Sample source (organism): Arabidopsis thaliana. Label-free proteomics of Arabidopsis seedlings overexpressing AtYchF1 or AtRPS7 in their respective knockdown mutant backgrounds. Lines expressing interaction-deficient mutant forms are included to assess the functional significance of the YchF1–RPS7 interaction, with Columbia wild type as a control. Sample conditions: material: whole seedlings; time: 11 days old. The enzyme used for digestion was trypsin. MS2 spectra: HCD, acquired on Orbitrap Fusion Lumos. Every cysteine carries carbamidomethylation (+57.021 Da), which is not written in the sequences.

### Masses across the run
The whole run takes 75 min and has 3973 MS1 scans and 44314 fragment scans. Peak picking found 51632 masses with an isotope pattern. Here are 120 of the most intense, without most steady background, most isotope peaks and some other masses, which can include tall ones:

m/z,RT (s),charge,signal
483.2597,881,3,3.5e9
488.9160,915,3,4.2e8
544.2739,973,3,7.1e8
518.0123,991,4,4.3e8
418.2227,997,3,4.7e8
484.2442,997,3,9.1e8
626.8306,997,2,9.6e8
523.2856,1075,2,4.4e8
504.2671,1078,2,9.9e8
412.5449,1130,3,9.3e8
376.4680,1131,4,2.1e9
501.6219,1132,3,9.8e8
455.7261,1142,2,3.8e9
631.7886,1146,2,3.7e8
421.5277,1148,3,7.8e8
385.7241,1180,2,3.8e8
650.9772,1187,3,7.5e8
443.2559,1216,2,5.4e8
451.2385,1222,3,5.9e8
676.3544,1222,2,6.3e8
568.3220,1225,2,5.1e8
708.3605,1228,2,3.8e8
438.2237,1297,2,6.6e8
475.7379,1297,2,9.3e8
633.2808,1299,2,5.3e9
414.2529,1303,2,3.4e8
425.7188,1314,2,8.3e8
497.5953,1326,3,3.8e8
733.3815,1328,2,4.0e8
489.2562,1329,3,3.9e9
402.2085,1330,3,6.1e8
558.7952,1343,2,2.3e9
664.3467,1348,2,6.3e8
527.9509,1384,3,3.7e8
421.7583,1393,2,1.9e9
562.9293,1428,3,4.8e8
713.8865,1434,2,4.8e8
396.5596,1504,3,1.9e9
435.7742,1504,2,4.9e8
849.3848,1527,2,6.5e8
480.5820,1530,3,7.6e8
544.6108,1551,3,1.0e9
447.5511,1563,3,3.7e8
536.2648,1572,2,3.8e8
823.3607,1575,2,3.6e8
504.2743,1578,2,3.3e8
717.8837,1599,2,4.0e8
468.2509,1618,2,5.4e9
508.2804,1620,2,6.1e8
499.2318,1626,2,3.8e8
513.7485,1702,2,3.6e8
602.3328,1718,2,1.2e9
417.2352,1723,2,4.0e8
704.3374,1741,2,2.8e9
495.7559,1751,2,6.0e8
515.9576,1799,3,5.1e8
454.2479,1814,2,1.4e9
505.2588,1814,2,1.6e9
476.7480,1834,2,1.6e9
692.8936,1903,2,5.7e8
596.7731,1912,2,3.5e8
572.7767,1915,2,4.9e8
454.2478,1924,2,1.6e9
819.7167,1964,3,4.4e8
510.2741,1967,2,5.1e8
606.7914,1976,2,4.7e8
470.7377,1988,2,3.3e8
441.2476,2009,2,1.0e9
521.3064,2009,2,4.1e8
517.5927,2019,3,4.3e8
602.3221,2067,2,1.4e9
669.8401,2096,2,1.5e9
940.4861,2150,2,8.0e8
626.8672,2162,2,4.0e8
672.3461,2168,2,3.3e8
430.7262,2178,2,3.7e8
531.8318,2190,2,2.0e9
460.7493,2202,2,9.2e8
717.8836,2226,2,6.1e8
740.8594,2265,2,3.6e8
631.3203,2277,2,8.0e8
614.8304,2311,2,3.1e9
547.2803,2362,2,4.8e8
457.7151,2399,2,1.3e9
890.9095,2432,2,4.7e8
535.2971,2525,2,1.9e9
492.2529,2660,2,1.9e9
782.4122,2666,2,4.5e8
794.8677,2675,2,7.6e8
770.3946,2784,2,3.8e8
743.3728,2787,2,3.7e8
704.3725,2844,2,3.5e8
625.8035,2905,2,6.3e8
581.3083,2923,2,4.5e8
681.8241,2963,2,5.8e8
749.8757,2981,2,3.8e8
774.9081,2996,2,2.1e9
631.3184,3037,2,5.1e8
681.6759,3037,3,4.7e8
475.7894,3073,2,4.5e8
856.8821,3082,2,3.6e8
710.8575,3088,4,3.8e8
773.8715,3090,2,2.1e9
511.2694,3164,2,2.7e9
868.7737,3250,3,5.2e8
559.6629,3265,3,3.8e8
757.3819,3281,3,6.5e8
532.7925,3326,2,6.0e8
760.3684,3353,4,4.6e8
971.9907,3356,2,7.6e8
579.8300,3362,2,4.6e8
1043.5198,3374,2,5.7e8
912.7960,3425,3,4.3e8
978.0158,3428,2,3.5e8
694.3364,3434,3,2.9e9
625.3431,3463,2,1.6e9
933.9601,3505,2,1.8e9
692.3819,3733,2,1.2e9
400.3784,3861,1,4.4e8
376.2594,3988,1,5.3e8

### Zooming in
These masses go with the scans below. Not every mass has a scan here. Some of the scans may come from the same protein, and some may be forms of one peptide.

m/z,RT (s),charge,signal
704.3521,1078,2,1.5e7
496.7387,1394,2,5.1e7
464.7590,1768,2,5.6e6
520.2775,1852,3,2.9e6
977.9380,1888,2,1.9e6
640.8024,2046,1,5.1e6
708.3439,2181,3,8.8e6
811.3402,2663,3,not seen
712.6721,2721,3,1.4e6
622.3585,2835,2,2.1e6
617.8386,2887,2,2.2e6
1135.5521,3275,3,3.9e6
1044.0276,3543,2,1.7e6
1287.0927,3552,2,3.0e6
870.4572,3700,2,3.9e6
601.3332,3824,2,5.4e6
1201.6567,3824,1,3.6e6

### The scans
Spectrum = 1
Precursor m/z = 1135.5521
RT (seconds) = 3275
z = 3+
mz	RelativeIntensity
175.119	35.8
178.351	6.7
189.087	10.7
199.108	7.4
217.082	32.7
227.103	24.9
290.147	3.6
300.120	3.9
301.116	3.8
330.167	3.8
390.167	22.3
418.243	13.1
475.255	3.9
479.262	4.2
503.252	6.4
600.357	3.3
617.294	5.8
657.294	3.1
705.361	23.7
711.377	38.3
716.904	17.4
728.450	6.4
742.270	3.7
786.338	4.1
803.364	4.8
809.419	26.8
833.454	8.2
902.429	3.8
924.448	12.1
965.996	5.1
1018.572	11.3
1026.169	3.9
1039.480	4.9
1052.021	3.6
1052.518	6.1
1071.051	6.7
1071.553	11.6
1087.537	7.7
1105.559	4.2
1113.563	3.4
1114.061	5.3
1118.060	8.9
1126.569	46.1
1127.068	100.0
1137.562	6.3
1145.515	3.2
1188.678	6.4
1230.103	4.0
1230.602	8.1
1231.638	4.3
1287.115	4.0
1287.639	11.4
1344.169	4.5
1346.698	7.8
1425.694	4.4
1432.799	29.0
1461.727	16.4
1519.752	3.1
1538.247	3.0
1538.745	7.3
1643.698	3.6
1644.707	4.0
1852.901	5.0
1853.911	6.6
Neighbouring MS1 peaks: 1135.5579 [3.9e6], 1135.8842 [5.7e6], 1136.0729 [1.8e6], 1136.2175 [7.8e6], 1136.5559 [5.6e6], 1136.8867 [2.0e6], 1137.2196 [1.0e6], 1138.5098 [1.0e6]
Sequence: SEIPEYLNGEVAGDYGYDPFGLGKKPENFAK - 0.90
Fragment annotation: 217.082 [b2], 1432.799 [y13], 705.361 [y6], 390.167 [int. PEY], 716.904 [y13²⁺], 1018.572 [y9], 189.087 [a2], 833.454 [y7], 1230.602 [y23²⁺+i], 1087.537 [y20²⁺], 1538.745 [y28²⁺+i], 503.252 [int. IPEY], 1188.678 [y11], 1052.518 [y19²⁺+i], 617.294 [int. PEYLN], 965.996 [y17²⁺], 479.262 [y4], 1287.115 [y24²⁺], 1230.103 [y23²⁺], 330.167 [b3], 301.116 [int. NGE], 1052.021 [y19²⁺], 600.357 [int. PFGLGK], 1538.247 [y28²⁺]
Probably co-isolated: ESTLGFVDLLRDDYVEKDR [z=2] - 175.119 [y1], 290.147 [y2], 418.243 [y3], 809.419 [y6], 924.448 [y7], 1039.480 [y8], 1346.698 [b12], 1461.727 [b13], 1852.901 [b16]

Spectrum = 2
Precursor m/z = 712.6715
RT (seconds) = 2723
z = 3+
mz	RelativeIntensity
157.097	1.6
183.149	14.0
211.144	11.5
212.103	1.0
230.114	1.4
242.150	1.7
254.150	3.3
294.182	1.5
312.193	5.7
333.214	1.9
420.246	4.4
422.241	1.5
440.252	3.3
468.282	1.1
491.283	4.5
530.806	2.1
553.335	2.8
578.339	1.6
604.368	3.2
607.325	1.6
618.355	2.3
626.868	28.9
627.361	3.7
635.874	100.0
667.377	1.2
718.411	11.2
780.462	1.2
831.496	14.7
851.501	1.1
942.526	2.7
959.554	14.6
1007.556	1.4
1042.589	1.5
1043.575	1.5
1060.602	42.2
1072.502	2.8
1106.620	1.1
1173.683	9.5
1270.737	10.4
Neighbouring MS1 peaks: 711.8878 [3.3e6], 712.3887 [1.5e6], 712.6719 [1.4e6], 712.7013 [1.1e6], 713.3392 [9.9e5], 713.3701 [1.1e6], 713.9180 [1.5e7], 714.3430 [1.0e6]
Sequence: LQSCVFLDTPGHEAFGAMR - 0.60; else anything else - 0.40
Fragment annotation: 1072.502 [y10], 242.150 [b2]

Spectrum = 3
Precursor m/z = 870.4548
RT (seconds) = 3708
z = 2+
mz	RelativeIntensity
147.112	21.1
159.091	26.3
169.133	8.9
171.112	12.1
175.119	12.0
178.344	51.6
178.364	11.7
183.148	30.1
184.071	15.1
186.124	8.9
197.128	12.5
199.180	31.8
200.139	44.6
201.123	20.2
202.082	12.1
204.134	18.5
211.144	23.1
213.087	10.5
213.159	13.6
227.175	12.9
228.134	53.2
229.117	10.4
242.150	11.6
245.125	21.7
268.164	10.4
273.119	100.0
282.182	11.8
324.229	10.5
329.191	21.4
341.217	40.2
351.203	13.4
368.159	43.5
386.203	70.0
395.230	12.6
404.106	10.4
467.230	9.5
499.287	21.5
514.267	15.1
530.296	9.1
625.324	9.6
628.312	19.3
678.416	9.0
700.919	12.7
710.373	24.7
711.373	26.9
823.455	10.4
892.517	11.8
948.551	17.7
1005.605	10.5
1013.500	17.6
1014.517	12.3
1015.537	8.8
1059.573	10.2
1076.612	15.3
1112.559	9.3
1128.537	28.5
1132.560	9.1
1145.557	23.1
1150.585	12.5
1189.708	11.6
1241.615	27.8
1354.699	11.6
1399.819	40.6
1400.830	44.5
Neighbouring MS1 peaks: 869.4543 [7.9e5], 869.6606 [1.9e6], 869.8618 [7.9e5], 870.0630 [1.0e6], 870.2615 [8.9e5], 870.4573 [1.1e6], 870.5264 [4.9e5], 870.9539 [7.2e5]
Sequence: (carb)-TGALLLDGNTLNYFGK - 0.90
Fragment annotation: 273.119 [b3], 386.203 [b4], 368.159 [int. YFG], 1128.537 [y10], 1241.615 [y11], 245.125 [a3], 499.287 [b5], 147.112 [y1], 628.312 [y5], 204.134 [y2], 1013.500 [y9], 184.071 [b2-H2O], 514.267 [y4], 351.203 [y3], 202.082 [b2], 242.150 [int. GAL], 1354.699 [y12], 186.124 [y2-H2O]

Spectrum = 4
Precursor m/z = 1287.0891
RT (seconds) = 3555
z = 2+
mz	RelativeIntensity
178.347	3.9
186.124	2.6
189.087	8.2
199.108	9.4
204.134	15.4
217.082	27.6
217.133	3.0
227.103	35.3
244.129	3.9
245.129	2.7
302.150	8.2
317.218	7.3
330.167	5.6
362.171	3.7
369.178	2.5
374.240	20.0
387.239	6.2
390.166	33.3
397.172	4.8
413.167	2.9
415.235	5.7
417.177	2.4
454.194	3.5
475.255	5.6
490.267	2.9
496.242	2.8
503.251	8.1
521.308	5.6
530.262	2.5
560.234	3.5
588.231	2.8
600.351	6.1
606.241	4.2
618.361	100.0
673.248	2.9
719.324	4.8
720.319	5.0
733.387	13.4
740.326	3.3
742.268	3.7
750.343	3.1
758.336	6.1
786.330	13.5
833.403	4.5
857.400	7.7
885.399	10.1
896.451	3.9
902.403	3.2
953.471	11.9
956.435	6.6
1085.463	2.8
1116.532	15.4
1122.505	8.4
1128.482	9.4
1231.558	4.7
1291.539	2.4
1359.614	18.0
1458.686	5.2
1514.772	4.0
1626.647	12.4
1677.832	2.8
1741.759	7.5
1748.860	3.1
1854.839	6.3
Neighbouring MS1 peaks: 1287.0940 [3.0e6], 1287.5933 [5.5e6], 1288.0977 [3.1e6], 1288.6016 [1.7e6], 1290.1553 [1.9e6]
Against scan 1, the neutral mass is about 831.47 Da lighter. Recurring here: that scan's b2 and b3. Moved by the same mass, divided by the ion's charge: scan 1's y28²⁺ to 1122.505 (y21²⁺ here).
Sequence: SEIPEYLN(-nh3)GEVAGDYGYDPFGLGK - 0.70; else anything else - 0.30
Fragment annotation: 618.361 [y6], 227.103 [int. PE], 390.166 [int. PEY], 217.082 [b2], 374.240 [y4], 1359.614 [y13], 1116.532 [y10], 204.134 [y2], 733.387 [y7], 953.471 [y9], 199.108 [int. PE-CO], 1122.505 [y21²⁺], 302.150 [int. PFG], 189.087 [a2], 503.251 [int. IPEY], 1741.759 [y17], 317.218 [y3], 1854.839 [y18], 415.235 [int. PFGL], 330.167 [b3], 521.308 [y5], 1458.686 [y14], 397.172 [int. LN(-nh3)GE], 719.324 [b6], 1231.558 [y11], 896.451 [y8], 217.133 [int. PF-CO], 245.129 [int. PF], 186.124 [y2-H2O], 417.177 [int. DPFG]

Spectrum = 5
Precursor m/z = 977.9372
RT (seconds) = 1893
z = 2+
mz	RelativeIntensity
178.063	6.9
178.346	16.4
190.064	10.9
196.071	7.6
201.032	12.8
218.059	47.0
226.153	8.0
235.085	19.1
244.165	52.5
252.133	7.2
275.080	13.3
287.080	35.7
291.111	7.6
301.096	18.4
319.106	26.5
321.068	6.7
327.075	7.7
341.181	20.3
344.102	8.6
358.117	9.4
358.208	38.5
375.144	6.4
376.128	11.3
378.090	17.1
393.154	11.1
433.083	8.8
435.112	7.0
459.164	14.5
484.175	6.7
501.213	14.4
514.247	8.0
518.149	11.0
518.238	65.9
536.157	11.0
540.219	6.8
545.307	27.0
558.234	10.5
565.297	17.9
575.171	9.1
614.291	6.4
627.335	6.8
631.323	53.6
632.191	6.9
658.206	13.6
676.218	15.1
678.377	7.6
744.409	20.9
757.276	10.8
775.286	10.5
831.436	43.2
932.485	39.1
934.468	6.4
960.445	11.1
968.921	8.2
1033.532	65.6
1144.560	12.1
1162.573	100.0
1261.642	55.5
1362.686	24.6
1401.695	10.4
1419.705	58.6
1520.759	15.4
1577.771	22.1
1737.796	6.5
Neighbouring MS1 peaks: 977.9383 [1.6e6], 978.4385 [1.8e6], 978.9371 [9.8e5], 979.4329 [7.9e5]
Sequence: GCCGTGTVETTSLLCNPK - 0.99
Fragment annotation: 1162.573 [y10], 518.238 [y4], 1033.532 [y9], 1419.705 [y13], 1261.642 [y11], 631.323 [y5], 244.165 [y2], 218.059 [b2], 831.436 [y7], 932.485 [y8], 358.208 [y3], 319.106 [int. CGT], 1362.686 [y12], 1577.771 [y15], 744.409 [y6], 341.181 [y3-NH3], 301.096 [int. CGT-H2O], 378.090 [b3], 1520.759 [y14], 676.218 [b7-H2O], 501.213 [y4-NH3], 275.080 [int. CN], 1144.560 [y10-H2O], 376.128 [int. CGTG], 536.157 [b5], 518.149 [b5-H2O], 190.064 [a2], 775.286 [b8-H2O], 1401.695 [y13-H2O], 575.171 [b6-H2O], 968.921 [parent-H2O²⁺], 226.153 [y2-H2O], 435.112 [b4], 321.068 [int. CC], 1737.796 [y16], 614.291 [y5-NH3]

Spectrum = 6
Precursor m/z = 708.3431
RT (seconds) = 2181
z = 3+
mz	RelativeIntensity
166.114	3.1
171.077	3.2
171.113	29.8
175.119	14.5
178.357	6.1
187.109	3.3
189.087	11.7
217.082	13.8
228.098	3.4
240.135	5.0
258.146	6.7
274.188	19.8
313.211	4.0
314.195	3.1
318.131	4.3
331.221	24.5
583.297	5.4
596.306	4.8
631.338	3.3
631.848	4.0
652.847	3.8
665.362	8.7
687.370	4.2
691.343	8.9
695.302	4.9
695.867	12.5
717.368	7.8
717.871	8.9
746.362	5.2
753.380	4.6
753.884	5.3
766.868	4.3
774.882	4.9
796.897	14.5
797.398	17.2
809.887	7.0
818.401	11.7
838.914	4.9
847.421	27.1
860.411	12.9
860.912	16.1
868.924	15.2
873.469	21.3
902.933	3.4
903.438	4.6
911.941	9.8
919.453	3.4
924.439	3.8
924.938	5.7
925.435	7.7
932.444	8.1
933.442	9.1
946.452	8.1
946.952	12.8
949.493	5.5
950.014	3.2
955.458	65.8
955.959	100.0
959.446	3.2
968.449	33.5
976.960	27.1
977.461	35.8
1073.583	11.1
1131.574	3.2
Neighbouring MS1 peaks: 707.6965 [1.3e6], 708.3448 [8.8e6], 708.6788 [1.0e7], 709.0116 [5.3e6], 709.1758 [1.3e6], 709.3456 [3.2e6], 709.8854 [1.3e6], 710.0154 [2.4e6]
Sequence: AVSETSDELAK(carb)WYGPDRR - 0.90
Fragment annotation: 977.461 [y16²⁺+i], 968.449 [y16-NH3²⁺], 171.113 [b2], 976.960 [y16²⁺], 331.221 [y2], 860.912 [y14-NH3²⁺+i], 868.924 [y14²⁺], 175.119 [y1], 860.411 [y14-NH3²⁺], 818.401 [y13²⁺], 933.442 [y15²⁺], 717.871 [y11²⁺+i], 932.444 [y7-NH3], 717.368 [y11²⁺], 925.435 [y15-NH3²⁺+i], 809.887 [y13-NH3²⁺], 258.146 [b3], 924.938 [y15-NH3²⁺], 583.297 [y5-NH3], 746.362 [y6-NH3], 240.135 [b3-H2O], 774.882 [y12²⁺], 596.306 [y9²⁺], 318.131 [int. SET], 313.211 [y2-H2O], 924.439 [y15-H2O²⁺], 652.847 [y10²⁺], 166.114 [y2²⁺], 314.195 [y2-NH3]

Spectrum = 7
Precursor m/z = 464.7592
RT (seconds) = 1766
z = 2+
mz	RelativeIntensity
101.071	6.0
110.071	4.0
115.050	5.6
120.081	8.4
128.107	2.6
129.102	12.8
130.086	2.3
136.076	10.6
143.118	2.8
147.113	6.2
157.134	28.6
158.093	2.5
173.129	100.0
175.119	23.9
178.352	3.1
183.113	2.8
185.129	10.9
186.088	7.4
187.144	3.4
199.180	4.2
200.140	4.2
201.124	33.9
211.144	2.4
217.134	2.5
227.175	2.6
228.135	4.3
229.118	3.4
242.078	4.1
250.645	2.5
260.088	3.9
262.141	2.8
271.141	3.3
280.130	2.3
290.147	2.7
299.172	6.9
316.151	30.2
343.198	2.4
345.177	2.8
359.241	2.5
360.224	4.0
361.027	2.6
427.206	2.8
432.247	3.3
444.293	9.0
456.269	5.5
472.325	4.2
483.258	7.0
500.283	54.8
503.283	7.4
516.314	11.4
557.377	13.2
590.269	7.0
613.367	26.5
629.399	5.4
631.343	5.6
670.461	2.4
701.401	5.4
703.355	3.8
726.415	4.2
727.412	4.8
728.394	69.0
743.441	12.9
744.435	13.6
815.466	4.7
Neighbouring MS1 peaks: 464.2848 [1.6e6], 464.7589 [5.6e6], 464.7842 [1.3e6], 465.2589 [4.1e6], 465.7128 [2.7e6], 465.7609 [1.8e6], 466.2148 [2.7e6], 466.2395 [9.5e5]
Sequence: TVDIPLDR - 0.99
Fragment annotation: 173.129 [a2], 728.394 [y6], 500.283 [y4], 201.124 [b2], 316.151 [b3], 613.367 [y5], 175.119 [y1], 483.258 [y4-NH3], 229.118 [int. DI], 183.113 [b2-H2O], 290.147 [y2], 250.645 [y4²⁺], 158.093 [y1-NH3], 211.144 [int. IP]
Probably co-isolated: ALNLGVNVK [z=2] - 147.113 [y1], 185.129 [b2], 299.172 [b3], 360.224 [y3], 516.314 [y5], 629.399 [y6], 743.441 [y7]

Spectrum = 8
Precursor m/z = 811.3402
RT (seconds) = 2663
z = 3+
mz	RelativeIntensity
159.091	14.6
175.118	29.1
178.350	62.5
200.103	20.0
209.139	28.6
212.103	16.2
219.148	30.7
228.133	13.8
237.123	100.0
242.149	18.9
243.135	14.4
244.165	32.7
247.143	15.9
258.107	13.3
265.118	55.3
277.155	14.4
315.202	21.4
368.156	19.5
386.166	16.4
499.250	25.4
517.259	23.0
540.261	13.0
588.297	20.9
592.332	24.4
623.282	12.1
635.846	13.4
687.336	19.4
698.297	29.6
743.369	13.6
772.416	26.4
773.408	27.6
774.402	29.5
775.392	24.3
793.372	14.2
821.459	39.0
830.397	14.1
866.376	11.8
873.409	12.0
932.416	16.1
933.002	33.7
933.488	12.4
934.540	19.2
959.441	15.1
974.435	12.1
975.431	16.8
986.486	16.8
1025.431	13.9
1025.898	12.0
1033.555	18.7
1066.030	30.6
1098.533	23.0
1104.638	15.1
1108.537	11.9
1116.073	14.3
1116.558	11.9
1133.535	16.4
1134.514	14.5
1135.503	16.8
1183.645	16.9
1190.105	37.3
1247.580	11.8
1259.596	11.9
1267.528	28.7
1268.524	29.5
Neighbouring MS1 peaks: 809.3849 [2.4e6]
Sequence: TYVQECSGTHGYDNMFFSMR selected as M+2 - 0.85; else anything else - 0.15
Fragment annotation: 237.123 [a2], 265.118 [b2], 1268.524 [y10+i], 175.118 [y1], 1267.528 [y10], 687.336 [y5], 932.416 [y7], 540.261 [y4]

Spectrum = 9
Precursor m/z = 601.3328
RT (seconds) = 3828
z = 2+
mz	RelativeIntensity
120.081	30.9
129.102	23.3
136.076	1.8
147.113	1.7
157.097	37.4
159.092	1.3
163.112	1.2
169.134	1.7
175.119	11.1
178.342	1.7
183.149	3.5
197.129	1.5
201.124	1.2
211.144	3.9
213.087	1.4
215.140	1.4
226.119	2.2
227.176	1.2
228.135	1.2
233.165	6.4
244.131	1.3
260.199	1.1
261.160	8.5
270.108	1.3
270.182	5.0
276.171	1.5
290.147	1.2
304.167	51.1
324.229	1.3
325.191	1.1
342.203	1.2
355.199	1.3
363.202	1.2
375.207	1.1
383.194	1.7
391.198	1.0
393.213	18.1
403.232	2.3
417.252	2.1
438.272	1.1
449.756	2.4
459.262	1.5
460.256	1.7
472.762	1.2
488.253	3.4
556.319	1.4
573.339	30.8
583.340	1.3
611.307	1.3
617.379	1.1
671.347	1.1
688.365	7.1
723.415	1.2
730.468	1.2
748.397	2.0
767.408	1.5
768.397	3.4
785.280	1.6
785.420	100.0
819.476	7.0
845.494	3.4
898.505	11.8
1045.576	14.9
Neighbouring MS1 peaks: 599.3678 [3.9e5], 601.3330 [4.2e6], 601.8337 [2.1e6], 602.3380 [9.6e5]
Sequence: (carb)-IFLPDGLLDR - 0.90
Fragment annotation: 785.420 [y7], 304.167 [b2], 157.097 [b1], 120.081 [imm(F)], 573.339 [y5], 129.102 [a1], 393.213 [y7²⁺], 1045.576 [y9], 898.505 [y8], 175.119 [y1], 261.160 [int. FL], 688.365 [y6], 233.165 [int. FL-CO], 211.144 [int. LP], 183.149 [int. LP-CO], 768.397 [y7-NH3], 449.756 [y8²⁺], 403.232 [y3], 417.252 [b3], 383.194 [int. LPDG], 276.171 [a2], 767.408 [y7-H2O], 213.087 [int. PD], 270.108 [int. PDG], 611.307 [int. PDGLLD], 342.203 [int. LLD], 290.147 [y2], 227.176 [int. LL]

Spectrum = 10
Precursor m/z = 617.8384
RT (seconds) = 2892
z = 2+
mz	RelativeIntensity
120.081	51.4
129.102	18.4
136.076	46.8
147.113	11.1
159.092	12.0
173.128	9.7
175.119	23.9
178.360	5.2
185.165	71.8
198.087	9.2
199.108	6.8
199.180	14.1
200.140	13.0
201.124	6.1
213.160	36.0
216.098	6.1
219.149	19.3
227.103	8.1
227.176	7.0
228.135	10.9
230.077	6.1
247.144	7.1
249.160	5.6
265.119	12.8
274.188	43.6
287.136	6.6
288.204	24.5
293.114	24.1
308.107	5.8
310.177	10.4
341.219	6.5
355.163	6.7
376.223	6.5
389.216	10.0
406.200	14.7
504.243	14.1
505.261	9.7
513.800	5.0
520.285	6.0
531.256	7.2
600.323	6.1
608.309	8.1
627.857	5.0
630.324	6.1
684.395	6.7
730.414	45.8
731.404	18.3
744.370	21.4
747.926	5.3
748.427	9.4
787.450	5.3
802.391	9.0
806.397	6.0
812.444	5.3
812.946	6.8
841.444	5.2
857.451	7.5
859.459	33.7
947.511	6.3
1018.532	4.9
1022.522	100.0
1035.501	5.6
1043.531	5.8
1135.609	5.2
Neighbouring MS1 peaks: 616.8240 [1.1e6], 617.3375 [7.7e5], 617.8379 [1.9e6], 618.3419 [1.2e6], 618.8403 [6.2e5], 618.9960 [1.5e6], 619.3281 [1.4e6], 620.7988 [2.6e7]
Sequence: VIYELIDDVR - 0.99
Fragment annotation: 1022.522 [y8], 185.165 [a2], 136.076 [imm(Y)], 730.414 [y6], 274.188 [y2], 213.160 [b2], 859.459 [y7], 293.114 [int. YE], 175.119 [y1], 406.200 [int. IYE], 504.243 [y4], 199.180 [int. LI-CO], 265.119 [int. YE-CO], 389.216 [y3], 505.261 [b4], 227.176 [int. LI], 376.223 [b3], 1135.609 [y9], 841.444 [y7-H2O]

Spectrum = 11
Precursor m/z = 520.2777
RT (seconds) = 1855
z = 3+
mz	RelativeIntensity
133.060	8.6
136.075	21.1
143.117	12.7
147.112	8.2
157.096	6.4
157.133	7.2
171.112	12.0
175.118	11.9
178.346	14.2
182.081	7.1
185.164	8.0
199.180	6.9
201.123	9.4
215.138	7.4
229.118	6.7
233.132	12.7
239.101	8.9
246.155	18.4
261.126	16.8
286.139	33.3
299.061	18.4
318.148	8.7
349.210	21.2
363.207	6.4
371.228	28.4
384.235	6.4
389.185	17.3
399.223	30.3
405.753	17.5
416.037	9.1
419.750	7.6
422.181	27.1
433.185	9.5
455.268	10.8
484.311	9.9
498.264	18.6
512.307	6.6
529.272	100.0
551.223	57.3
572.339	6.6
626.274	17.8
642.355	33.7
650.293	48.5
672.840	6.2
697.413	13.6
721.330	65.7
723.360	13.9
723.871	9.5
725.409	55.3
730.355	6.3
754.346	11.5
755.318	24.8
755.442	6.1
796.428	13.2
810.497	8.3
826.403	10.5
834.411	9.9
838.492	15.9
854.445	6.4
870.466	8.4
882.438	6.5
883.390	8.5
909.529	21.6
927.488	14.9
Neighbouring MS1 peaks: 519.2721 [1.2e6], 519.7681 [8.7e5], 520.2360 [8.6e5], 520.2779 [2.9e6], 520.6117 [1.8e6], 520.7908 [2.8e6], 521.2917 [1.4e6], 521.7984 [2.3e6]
Sequence: LNRPPFIAVESCR - 0.99
Fragment annotation: 721.330 [y6], 551.223 [y4], 725.409 [b6], 650.293 [y5], 422.181 [y3], 909.529 [b8], 838.492 [b7], 697.413 [a6], 175.118 [y1], 455.268 [b8²⁺], 834.411 [y7], 810.497 [a7], 419.750 [b7²⁺], 384.235 [b3], 363.207 [b6²⁺]
Probably co-isolated: LGDIIPADAR [z=2] - 171.112 [b2], 246.155 [y2], 286.139 [b3], 399.223 [b4], 512.307 [b5], 529.272 [y5], 642.355 [y6], 755.442 [y7], 870.466 [y8], 927.488 [y9]

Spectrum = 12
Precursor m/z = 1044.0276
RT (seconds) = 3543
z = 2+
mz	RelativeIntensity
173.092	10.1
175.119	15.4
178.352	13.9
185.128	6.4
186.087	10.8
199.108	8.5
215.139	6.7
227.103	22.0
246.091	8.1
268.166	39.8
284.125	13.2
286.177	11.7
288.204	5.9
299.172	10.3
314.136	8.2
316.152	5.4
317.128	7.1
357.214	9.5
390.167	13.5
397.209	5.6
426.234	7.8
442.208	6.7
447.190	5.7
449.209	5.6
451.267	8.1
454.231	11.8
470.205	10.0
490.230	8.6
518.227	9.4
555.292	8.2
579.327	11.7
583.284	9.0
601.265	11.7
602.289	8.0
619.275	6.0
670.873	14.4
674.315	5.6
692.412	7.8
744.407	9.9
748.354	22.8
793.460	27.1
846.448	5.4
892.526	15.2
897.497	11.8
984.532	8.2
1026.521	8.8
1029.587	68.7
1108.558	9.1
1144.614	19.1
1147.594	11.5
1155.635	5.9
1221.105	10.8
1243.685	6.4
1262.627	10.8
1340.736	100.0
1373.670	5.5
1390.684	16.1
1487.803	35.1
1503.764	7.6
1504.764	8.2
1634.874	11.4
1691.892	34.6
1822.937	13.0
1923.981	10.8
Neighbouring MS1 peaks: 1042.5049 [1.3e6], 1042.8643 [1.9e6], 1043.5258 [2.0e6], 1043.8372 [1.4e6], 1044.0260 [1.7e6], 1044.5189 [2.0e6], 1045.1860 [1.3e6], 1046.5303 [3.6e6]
Sequence: IPADWIQDYSPVLAMNPR selected as M+1 - 0.90
Fragment annotation: 1390.684 [y12], 175.119 [y1], 897.497 [y8], 1147.594 [y10], 1262.627 [y11], 583.284 [b5], 984.532 [y9], 1504.764 [y13+i], 555.292 [a5], 1503.764 [y13], 397.209 [b4], 1373.670 [y12-NH3]

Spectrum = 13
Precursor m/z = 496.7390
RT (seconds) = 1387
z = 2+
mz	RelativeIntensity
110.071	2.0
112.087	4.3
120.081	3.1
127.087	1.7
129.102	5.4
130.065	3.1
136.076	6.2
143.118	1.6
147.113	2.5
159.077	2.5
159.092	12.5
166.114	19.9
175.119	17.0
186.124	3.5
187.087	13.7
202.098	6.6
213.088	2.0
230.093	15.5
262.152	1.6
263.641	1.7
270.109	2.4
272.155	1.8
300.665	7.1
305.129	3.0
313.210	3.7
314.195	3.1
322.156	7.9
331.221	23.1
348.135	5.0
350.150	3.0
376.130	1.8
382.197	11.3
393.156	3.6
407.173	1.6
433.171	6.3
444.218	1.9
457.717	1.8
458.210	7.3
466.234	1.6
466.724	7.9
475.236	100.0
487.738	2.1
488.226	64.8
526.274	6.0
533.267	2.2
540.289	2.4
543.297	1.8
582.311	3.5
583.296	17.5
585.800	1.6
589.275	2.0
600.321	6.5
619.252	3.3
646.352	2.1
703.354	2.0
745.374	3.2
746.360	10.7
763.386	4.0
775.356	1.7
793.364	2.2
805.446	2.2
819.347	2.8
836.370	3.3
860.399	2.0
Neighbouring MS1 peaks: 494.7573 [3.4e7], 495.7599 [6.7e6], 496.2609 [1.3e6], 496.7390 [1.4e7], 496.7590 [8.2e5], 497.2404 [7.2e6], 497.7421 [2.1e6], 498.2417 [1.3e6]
Sequence: (carb)-WYGPDRR - 0.85; else anything else - 0.15
Fragment annotation: 488.226 [parent-NH3²⁺], 331.221 [y2], 583.296 [y5-NH3], 175.119 [y1], 230.093 [b1], 159.092 [imm(W)], 382.197 [y6²⁺], 746.360 [y6-NH3], 300.665 [y5²⁺], 202.098 [a1], 600.321 [y5], 433.171 [int. YGPD], 136.076 [imm(Y)], 526.274 [y4-NH3], 112.087 [imm(R-NH3)], 763.386 [y6], 313.210 [y2-H2O], 393.156 [b2], 582.311 [y5-H2O], 745.374 [y6-H2O], 314.195 [y2-NH3], 270.109 [int. GPD], 487.738 [parent-H2O²⁺], 213.088 [int. PD], 272.155 [y4²⁺], 543.297 [y4], 263.641 [y4-NH3²⁺]

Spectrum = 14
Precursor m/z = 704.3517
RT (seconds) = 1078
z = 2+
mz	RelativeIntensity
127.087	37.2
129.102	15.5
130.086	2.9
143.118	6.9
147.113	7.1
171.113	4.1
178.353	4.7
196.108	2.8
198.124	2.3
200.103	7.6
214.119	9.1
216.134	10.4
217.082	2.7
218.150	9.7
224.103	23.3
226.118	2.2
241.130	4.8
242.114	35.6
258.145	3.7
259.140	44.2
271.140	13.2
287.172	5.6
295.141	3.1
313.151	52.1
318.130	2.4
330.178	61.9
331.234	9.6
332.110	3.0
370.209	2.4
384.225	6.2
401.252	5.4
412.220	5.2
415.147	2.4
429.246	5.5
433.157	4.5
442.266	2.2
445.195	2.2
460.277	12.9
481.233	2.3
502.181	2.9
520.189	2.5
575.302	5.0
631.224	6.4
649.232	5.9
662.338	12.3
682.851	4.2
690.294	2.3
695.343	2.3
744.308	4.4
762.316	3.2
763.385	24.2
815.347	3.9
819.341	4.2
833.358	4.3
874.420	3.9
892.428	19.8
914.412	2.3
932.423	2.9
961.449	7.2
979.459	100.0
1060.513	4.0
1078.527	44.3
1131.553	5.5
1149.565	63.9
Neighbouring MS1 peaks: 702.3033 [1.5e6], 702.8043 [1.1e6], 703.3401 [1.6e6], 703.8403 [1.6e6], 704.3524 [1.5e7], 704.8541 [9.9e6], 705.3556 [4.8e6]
Sequence: SK(carb)AVSETSDELAK - 0.90
Fragment annotation: 979.459 [y9], 1149.565 [y11], 330.178 [b3], 313.151 [b3-NH3], 1078.527 [y10], 259.140 [b2], 242.114 [b2-NH3], 763.385 [y7], 892.428 [y8], 129.102 [y1-H2O], 460.277 [y4], 662.338 [y6], 218.150 [y2], 331.234 [y3], 961.449 [y9-H2O], 147.113 [y1], 143.118 [int. AV-CO], 429.246 [b4], 1131.553 [y11-H2O], 401.252 [a4], 412.220 [b4-NH3], 575.302 [y5], 241.130 [b2-H2O], 433.157 [int. ETSD], 171.113 [int. AV], 1060.513 [y10-H2O], 874.420 [y8-H2O], 258.145 [int. AVS], 332.110 [int. SDE], 130.086 [y1-NH3], 217.082 [int. SE], 318.130 [int. SET], 481.233 [y9-H2O²⁺], 695.343 [parent-H2O²⁺], 445.195 [int. SDEL], 442.266 [y4-H2O]

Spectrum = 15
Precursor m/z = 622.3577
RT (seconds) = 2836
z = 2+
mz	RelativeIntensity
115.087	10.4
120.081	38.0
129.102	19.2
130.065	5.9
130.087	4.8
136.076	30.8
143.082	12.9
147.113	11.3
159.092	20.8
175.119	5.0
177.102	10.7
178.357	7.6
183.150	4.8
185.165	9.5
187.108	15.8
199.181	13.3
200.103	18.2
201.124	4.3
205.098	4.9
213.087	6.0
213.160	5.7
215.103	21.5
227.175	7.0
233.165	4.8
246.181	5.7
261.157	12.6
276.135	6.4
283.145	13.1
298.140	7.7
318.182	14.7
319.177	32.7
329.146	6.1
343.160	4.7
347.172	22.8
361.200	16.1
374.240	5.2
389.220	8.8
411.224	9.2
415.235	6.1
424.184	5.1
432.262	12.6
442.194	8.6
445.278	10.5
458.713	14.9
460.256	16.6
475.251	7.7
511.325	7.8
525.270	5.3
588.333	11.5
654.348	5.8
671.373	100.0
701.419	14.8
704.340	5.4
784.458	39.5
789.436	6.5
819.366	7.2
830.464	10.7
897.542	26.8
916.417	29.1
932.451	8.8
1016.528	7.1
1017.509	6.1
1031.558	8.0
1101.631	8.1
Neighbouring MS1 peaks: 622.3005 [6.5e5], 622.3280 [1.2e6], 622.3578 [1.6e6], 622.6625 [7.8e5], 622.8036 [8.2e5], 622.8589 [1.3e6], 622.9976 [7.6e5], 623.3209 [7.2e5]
Sequence: AAGFIIPEALNK - 0.99
Fragment annotation: 671.373 [y6], 784.458 [y7], 120.081 [imm(F)], 319.177 [a4], 897.542 [y8], 347.172 [b4], 129.102 [y1-H2O], 200.103 [b3], 460.256 [b5], 318.182 [int. GFI], 199.181 [int. II-CO], 143.082 [b2], 261.157 [y2], 432.262 [a5], 147.113 [y1], 177.102 [int. GF-CO], 445.278 [y4], 115.087 [a2], 411.224 [int. IPEA], 389.220 [int. AGFI], 1101.631 [y10], 298.140 [int. PEA], 227.175 [int. II], 276.135 [int. AGF], 654.348 [y6-NH3], 525.270 [int. PEALN], 374.240 [y3], 205.098 [int. GF], 130.087 [y1-NH3]

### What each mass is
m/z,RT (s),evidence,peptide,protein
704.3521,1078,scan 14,SK(carb)AVSETSDELAK,LHCB5
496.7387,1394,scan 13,(carb)-WYGPDRR,LHCB5
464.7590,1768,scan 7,TVDIPLDR,SCAMP3 (or a close relative)
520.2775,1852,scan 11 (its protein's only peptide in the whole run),LNRPPFIAVESCR,At1g58280 (rests on one peptide)
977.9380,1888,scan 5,GCCGTGTVETTSLLCNPK,APG
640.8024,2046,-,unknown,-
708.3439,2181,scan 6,AVSETSDELAK(carb)WYGPDRR,LHCB5
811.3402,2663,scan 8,TYVQECSGTHGYDNMFFSMR selected as M+2,Alkaline-phosphatase-like family protein (Q9SU82)
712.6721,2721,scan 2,LQSCVFLDTPGHEAFGAMR (uncertain),"At1g17220, if the peptide is right"
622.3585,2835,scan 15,AAGFIIPEALNK,LHCB5
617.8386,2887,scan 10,VIYELIDDVR,At1g17220
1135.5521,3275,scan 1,SEIPEYLNGEVAGDYGYDPFGLGKKPENFAK,LHCB5
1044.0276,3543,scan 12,IPADWIQDYSPVLAMNPR selected as M+1,Alkaline-phosphatase-like family protein (Q9SU82)
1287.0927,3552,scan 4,SEIPEYLN(-nh3)GEVAGDYGYDPFGLGK (uncertain),"LHCB5, if the peptide is right"
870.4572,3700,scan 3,(carb)-TGALLLDGNTLNYFGK,LHCB5
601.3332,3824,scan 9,(carb)-IFLPDGLLDR,LHCB5
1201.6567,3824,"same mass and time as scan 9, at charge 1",(carb)-IFLPDGLLDR,LHCB5

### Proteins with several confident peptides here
- Scans 1, 3, 6, 9, 13, 14 and 15: 7 peptides of Chlorophyll a-b binding protein CP26, chloroplastic (LHCB5, Q9XF89). These scans cover residues 49-109, 125-136 and 150-165 of its 280 residues. Scan 4 may belong here too.
- Scans 8 and 12: 2 peptides of Alkaline-phosphatase-like family protein (At4g29690, Q9SU82). These scans cover residues 289-306 and 378-397 of its 457 residues.